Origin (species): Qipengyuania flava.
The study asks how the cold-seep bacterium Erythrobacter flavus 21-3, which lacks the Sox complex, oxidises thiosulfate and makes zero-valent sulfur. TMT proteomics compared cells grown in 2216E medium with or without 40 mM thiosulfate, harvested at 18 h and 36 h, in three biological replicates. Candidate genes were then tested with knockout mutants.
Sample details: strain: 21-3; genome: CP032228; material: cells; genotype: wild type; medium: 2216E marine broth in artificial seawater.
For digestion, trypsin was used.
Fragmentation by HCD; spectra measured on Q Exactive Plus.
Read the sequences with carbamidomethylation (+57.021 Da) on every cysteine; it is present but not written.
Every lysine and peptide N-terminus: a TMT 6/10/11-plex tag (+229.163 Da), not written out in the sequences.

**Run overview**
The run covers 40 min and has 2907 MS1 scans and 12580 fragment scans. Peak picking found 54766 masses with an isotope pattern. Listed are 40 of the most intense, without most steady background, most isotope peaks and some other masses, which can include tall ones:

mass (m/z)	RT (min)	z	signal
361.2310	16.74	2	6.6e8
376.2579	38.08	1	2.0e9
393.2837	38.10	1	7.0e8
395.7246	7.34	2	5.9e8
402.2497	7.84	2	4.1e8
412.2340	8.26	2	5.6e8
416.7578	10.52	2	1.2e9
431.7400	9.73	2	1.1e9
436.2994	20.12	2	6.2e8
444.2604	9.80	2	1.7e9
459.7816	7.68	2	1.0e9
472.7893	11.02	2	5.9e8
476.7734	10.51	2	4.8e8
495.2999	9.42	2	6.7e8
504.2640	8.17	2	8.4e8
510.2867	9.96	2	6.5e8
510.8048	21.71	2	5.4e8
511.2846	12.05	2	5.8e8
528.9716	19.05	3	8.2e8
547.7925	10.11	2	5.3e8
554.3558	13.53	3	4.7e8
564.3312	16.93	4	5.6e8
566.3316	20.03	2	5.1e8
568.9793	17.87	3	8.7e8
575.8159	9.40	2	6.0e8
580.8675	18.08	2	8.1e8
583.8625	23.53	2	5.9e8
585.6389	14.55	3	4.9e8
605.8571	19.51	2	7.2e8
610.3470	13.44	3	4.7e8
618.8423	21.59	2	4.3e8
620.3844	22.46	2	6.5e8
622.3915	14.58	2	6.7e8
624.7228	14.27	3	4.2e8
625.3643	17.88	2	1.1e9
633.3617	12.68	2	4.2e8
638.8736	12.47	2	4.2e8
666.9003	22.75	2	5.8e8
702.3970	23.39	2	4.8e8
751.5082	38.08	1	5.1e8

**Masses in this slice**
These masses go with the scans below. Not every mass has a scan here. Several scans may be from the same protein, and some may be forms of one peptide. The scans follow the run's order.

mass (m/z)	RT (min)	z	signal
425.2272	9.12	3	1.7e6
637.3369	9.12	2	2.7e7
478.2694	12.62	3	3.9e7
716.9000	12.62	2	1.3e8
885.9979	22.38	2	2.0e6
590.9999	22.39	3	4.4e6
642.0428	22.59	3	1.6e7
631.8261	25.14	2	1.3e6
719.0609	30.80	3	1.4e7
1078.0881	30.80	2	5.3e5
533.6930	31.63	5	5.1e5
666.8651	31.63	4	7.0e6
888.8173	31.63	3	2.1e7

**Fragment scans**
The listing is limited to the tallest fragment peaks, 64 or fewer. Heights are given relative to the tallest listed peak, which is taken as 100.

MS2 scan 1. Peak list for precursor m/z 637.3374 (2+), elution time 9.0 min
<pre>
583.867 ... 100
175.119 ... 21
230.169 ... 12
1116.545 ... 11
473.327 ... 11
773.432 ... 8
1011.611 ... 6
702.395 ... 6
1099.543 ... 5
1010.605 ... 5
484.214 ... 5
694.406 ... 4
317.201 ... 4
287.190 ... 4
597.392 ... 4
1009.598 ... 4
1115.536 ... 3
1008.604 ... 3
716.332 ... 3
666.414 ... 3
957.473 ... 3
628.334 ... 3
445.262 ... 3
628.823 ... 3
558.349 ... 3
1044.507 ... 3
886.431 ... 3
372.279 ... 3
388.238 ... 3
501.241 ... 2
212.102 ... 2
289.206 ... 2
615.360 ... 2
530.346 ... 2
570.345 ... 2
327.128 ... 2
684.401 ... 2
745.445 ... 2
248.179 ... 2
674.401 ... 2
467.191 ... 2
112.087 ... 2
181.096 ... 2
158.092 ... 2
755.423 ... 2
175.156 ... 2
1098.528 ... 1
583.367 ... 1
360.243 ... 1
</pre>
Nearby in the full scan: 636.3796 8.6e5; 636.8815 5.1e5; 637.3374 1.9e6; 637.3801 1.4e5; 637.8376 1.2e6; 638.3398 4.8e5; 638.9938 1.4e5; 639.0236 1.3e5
Putative peptide: SAGLGSAPNDR (confidence 0.99)
Assignments: 112.087 imm R-17 | 158.092 y1-17 | 175.119 y1 | 230.169 cleaved tag | 289.206 a1 | 317.201 b1 | 327.128 internal-PND | 360.243 a2 | 388.238 b2 | 445.262 b3 | 484.214 y4-17 | 501.241 y4 | 530.346 a4 | 558.349 b4 | 615.360 b5 | 628.334 p-18^2 | 628.823 p-17^2 | 674.401 a6 | 702.395 b6 | 716.332 y7 | 755.423 b7-18 | 773.432 b7 | 886.431 y9 | 957.473 y10 | 1099.543 b10

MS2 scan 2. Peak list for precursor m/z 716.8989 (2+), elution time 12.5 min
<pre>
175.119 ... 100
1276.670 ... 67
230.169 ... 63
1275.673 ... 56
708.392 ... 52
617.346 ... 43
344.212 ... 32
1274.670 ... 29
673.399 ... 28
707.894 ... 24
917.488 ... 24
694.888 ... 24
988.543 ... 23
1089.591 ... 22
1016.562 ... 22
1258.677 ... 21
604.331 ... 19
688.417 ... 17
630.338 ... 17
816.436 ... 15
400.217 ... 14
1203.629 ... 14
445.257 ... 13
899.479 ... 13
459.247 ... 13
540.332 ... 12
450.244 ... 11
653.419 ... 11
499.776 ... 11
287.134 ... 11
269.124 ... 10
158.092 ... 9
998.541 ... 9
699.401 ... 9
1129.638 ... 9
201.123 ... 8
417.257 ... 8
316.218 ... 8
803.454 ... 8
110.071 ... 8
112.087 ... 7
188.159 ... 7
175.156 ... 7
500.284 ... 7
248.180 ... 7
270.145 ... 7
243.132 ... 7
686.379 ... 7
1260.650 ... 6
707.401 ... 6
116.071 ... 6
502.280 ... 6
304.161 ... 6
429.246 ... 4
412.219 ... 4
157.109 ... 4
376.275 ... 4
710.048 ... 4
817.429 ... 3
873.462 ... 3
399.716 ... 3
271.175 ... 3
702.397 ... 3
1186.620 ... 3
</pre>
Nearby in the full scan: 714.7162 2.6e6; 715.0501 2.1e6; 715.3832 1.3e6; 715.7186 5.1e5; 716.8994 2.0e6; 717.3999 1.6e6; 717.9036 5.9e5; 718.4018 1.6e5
Putative peptide: NTGQSVTVIER (confidence 0.99)
Assignments: 112.087 imm R-17 | 157.109 y1-18 | 158.092 y1-17 | 175.119 y1 | 201.123 internal-VT | 230.169 cleaved tag | 243.132 internal-IE | 287.134 y2-17 | 304.161 y2 | 316.218 a1 | 344.212 b1 | 400.217 y3-17 | 445.257 b2 | 502.280 b3 | 630.338 b4 | 699.401 y6-17 | 707.894 p-18^2 | 708.392 p-17^2 | 803.454 y7 | 816.436 b6 | 899.479 b7-18 | 917.488 b7 | 988.543 y9 | 998.541 b8-18 | 1016.562 b8 | 1089.591 y10 | 1129.638 b9 | 1258.677 b10

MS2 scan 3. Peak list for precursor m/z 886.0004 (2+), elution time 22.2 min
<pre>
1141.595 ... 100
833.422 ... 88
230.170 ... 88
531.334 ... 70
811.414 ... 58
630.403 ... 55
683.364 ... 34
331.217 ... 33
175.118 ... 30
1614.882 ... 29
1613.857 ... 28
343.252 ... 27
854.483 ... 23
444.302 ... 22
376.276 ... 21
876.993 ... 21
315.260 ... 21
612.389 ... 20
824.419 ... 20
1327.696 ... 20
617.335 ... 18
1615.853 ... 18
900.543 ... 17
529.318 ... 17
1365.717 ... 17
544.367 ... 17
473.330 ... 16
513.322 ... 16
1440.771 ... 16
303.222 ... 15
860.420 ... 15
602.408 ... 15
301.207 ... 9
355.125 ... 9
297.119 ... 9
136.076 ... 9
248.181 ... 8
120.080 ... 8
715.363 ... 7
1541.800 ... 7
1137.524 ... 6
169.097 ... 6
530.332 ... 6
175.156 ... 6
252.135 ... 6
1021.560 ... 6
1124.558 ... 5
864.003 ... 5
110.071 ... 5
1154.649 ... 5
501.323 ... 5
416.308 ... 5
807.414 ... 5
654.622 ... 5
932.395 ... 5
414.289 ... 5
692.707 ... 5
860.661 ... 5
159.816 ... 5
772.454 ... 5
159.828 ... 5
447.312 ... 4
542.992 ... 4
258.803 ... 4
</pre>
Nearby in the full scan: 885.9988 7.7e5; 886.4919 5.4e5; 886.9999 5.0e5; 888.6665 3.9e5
Putative peptide: TLSVPALGGEQSLNR (confidence 0.99)
Assignments: 175.118 y1 | 230.170 cleaved tag | 303.222 a1 | 331.217 b1 | 416.308 a2 | 444.302 b2 | 513.322 b3-18 | 531.334 b3 | 602.408 a4 | 612.389 b4-18 | 617.335 y5 | 630.403 b4 | 860.420 y8 | 876.993 p-18^2 | 1124.558 y11-17 | 1141.595 y11 | 1154.649 b10 | 1327.696 y13 | 1440.771 y14

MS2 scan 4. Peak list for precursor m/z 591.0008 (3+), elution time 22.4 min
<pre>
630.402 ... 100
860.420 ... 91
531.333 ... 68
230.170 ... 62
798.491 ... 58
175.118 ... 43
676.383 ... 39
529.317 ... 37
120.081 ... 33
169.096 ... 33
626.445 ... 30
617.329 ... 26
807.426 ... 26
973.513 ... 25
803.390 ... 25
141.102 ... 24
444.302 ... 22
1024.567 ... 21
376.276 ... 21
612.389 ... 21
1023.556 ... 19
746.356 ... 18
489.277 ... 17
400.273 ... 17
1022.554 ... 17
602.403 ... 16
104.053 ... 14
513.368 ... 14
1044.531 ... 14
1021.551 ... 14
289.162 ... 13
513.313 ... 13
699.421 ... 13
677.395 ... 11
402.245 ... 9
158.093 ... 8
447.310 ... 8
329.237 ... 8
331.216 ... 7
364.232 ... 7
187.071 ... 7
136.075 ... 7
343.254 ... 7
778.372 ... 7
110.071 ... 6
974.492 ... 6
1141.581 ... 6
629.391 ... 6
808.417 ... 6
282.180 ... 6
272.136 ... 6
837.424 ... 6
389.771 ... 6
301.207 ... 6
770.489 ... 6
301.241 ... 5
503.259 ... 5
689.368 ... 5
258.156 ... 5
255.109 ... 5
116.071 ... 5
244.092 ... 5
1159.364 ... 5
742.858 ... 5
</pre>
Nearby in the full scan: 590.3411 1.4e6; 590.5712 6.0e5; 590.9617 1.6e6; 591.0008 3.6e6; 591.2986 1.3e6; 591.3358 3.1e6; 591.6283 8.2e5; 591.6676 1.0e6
Same neutral mass as scan 3, at another charge and at about the same time. Recurring here: scan 3's b1, b2, b3, b4, y1, y5, y8 and y11.
Putative peptide: TLSVPALGGEQSLNR (confidence 0.99)
Assignments: 141.102 internal-PA-28 | 158.093 y1-17 | 169.096 internal-PA | 175.118 y1 | 187.071 internal-GE | 230.170 cleaved tag | 244.092 internal-GGE | 272.136 y2-17 | 282.180 internal-PAL | 289.162 y2 | 331.216 b1 | 402.245 y3 | 444.302 b2 | 489.277 y4 | 513.313 b3-18 | 531.333 b3 | 602.403 a4 | 612.389 b4-18 | 617.329 y5 | 630.402 b4 | 798.491 b6 | 803.390 y7 | 860.420 y8 | 973.513 y9 | 1044.531 y10 | 1141.581 y11

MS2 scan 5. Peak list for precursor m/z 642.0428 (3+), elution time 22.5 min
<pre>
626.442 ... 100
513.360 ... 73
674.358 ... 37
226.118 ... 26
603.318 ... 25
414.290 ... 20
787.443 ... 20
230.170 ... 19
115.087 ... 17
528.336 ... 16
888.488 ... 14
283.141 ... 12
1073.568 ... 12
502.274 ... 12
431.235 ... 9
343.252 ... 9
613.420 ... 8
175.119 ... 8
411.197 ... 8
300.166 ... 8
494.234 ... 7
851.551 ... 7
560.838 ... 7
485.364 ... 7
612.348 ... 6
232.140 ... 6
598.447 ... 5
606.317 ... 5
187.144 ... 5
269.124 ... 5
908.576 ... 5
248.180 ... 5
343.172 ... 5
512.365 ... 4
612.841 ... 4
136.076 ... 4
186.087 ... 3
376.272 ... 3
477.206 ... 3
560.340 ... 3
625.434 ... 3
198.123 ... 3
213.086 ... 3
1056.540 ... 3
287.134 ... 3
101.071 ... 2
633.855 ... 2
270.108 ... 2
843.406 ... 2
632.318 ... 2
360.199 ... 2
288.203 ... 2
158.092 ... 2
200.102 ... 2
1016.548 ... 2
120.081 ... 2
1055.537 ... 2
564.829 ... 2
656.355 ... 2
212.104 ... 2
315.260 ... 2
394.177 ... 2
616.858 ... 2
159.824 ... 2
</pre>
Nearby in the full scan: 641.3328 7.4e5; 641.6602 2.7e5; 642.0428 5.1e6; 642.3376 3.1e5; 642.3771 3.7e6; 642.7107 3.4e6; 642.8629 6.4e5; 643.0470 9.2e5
Putative peptide: LAVIPQGQTLATAAQGR (confidence 0.99)
Assignments: 101.071 imm Q | 158.092 y1-17 | 175.119 y1 | 186.087 internal-QG | 198.123 internal-PQ-28 | 200.102 internal-AQ | 226.118 internal-PQ | 230.170 cleaved tag | 232.140 y2 | 269.124 internal-GQT-18 | 283.141 internal-PQG | 287.134 internal-GQT | 315.260 a1 | 343.172 y3-17 | 343.252 b1 | 360.199 y3 | 411.197 internal-PQGQ | 414.290 b2 | 431.235 y4 | 485.364 a3 | 502.274 y5 | 513.360 b3 | 598.447 a4 | 603.318 y6 | 626.442 b4 | 674.358 y7 | 787.443 y8 | 851.551 b6 | 888.488 y9 | 908.576 b7 | 1016.548 y10 | 1056.540 y11-17 | 1073.568 y11

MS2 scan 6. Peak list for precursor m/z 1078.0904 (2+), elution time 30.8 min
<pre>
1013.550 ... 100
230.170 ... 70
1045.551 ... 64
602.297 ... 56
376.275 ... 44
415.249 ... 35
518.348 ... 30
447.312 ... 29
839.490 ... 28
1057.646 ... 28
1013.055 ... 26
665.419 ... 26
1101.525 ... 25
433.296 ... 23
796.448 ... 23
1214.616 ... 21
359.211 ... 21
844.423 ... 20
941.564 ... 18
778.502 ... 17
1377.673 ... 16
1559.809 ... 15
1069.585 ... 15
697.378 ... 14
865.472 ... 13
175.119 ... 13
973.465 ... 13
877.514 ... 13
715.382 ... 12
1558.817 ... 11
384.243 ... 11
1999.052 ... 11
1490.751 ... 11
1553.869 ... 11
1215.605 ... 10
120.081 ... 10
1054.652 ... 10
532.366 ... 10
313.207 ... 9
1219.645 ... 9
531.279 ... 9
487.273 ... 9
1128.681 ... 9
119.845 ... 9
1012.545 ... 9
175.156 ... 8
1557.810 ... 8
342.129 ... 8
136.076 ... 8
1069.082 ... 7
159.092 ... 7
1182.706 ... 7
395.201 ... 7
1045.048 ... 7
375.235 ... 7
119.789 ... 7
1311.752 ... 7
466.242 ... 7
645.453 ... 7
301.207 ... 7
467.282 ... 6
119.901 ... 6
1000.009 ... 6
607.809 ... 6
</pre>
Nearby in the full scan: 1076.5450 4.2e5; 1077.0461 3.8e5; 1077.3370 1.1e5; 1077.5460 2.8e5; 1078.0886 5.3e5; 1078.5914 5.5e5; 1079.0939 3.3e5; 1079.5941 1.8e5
Putative peptide: EQDLEEQLYLFAAK (confidence 0.99)
Assignments: 120.081 imm F | 136.076 imm Y | 230.170 cleaved tag | 359.211 b1 | 376.275 y1 | 447.312 y2 | 487.273 b2 | 518.348 y3 | 602.297 b3 | 665.419 y4 | 715.382 b4 | 778.502 y5 | 844.423 b5 | 941.564 y6 | 973.465 b6 | 1054.652 y7 | 1069.082 p-18^2 | 1069.585 p-18^2 13C | 1101.525 b7 | 1182.706 y8 | 1214.616 b8 | 1311.752 y9 | 1377.673 b9 | 1490.751 b10 | 1553.869 y11

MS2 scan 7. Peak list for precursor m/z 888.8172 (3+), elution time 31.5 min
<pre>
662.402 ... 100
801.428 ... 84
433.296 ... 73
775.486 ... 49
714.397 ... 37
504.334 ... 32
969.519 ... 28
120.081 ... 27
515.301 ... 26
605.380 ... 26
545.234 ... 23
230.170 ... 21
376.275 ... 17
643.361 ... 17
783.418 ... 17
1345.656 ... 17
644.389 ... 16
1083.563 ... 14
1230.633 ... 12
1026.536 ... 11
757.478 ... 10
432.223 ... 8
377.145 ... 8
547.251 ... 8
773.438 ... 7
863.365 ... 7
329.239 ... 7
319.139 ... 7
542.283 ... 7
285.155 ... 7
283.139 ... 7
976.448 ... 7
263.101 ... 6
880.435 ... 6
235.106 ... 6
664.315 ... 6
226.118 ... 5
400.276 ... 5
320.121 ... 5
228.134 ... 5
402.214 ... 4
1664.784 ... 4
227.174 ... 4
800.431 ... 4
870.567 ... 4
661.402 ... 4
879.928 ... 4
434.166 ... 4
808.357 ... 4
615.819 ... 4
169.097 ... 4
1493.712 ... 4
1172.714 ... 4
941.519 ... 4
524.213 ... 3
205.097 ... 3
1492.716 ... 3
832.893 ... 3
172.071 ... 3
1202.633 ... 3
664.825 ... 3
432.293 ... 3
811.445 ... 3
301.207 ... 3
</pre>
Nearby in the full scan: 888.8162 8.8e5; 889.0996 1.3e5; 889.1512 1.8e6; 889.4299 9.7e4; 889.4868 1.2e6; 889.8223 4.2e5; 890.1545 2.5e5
Putative peptide: VADQASPAGGFDFGNLLLGTAGK (confidence 0.99)
Assignments: 120.081 imm F | 169.097 internal-PA | 172.071 internal-GN | 205.097 internal-GF | 226.118 internal-PAG | 227.174 internal-LL | 228.134 internal-NL | 230.170 cleaved tag | 235.106 internal-FD-28 | 263.101 internal-FD | 283.139 internal-PAGG | 285.155 internal-GNL | 319.139 internal-FGN | 320.121 internal-GFD | 329.239 b1 | 376.275 y1 | 377.145 internal-GGFD | 400.276 b2 | 432.223 internal-FGNL | 433.296 y2 | 434.166 internal-DFGN | 504.334 y3 | 515.301 b3 | 545.234 internal-PAGGFD | 605.380 y4 | 643.361 b4 | 644.389 y5-18 | 662.402 y5 | 714.397 b5 | 757.478 y6-18 | 773.438 a6 | 775.486 y6 | 783.418 b6-18 | 801.428 b6 | 811.445 y14-17^2 | 870.567 y7-18 | 941.519 a8 | 969.519 b8 | 1026.536 b9 | 1083.563 b10 | 1172.714 y10 | 1202.633 a11 | 1230.633 b11 | 1345.656 b12 | 1492.716 b13 | 1493.712 b13 13C

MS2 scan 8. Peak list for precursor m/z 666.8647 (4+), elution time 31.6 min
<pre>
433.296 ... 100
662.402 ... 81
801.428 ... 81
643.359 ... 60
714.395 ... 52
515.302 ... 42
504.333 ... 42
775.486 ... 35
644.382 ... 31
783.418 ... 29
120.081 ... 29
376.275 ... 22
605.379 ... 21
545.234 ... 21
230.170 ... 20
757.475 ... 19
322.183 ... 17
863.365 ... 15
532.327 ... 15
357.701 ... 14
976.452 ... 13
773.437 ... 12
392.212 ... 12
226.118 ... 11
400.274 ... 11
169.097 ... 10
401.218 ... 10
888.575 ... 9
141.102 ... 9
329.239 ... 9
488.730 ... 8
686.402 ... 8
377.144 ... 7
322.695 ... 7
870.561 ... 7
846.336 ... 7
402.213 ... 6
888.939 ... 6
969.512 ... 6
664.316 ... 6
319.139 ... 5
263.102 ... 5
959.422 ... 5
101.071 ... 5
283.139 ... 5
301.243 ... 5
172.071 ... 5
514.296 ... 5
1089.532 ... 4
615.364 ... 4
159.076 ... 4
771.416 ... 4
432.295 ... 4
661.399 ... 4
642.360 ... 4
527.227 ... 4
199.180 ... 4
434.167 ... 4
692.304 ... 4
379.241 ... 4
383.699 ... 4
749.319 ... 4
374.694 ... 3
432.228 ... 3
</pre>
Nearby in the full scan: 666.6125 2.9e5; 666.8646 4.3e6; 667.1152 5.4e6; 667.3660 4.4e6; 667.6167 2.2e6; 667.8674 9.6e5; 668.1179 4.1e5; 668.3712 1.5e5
The same neutral mass as scan 7, at another charge and at about the same time. Recurring here: scan 7's b6, b8, y1, y2, y3, y4, y5 and y6.
Putative peptide: VADQASPAGGFDFGNLLLGTAGK (confidence 0.99)
Assignments: 101.071 imm Q | 120.081 imm F | 141.102 internal-PA-28 | 159.076 internal-AS | 169.097 internal-PA | 172.071 internal-GN | 226.118 internal-PAG | 230.170 cleaved tag | 263.102 internal-FD | 283.139 internal-PAGG | 301.243 a1 | 319.139 internal-FGN | 329.239 b1 | 376.275 y1 | 377.144 internal-GGFD | 379.241 y6-18^2 | 400.274 b2 | 433.296 y2 | 434.167 internal-DFGN | 504.333 y3 | 515.302 b3 | 545.234 internal-PAGGFD | 605.379 y4 | 615.364 a4 | 643.359 b4 | 662.402 y5 | 686.402 a5 | 714.395 b5 | 757.475 y6-18 | 773.437 a6 | 775.486 y6 | 783.418 b6-18 | 801.428 b6 | 870.561 y7-18 | 888.575 y7 | 969.512 b8

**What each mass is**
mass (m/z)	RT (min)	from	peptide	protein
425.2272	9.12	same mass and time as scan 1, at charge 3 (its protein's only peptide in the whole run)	SAGLGSAPNDR	Beta-lactamase-related domain-containing protein (A0A3T1CK63) (rests on one peptide)
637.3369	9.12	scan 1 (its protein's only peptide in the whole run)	SAGLGSAPNDR	Beta-lactamase-related domain-containing protein (A0A3T1CK63) (rests on one peptide)
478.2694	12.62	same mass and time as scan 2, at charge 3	NTGQSVTVIER	TonB-dependent receptor (A0A5P6NFI0)
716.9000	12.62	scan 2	NTGQSVTVIER	TonB-dependent receptor (A0A5P6NFI0)
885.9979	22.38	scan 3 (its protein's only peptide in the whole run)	TLSVPALGGEQSLNR	rpoH1 (rests on one peptide)
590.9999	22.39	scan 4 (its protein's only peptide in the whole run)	TLSVPALGGEQSLNR	rpoH1 (rests on one peptide)
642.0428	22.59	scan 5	LAVIPQGQTLATAAQGR	Insulinase family protein (A0A5P6NDT5)
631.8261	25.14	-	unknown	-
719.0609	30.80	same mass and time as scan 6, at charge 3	EQDLEEQLYLFAAK	Insulinase family protein (A0A5P6NDT5)
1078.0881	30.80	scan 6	EQDLEEQLYLFAAK	Insulinase family protein (A0A5P6NDT5)
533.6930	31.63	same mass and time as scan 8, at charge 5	VADQASPAGGFDFGNLLLGTAGK	TonB-dependent receptor (A0A5P6NFI0)
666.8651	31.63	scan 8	VADQASPAGGFDFGNLLLGTAGK	TonB-dependent receptor (A0A5P6NFI0)
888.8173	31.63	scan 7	VADQASPAGGFDFGNLLLGTAGK	TonB-dependent receptor (A0A5P6NFI0)

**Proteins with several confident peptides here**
- Scans 2, 7 and 8: 2 peptides of TonB-dependent receptor (D0Y83_12745, A0A5P6NFI0, Qipengyuania flava). These scans cover residues 76-86 and 140-162 of its 641 residues.
- Scans 5 and 6: 2 peptides of Insulinase family protein (D0Y83_13350, A0A5P6NDT5, Qipengyuania flava). These scans cover residues 642-655 and 957-973 of its 973 residues.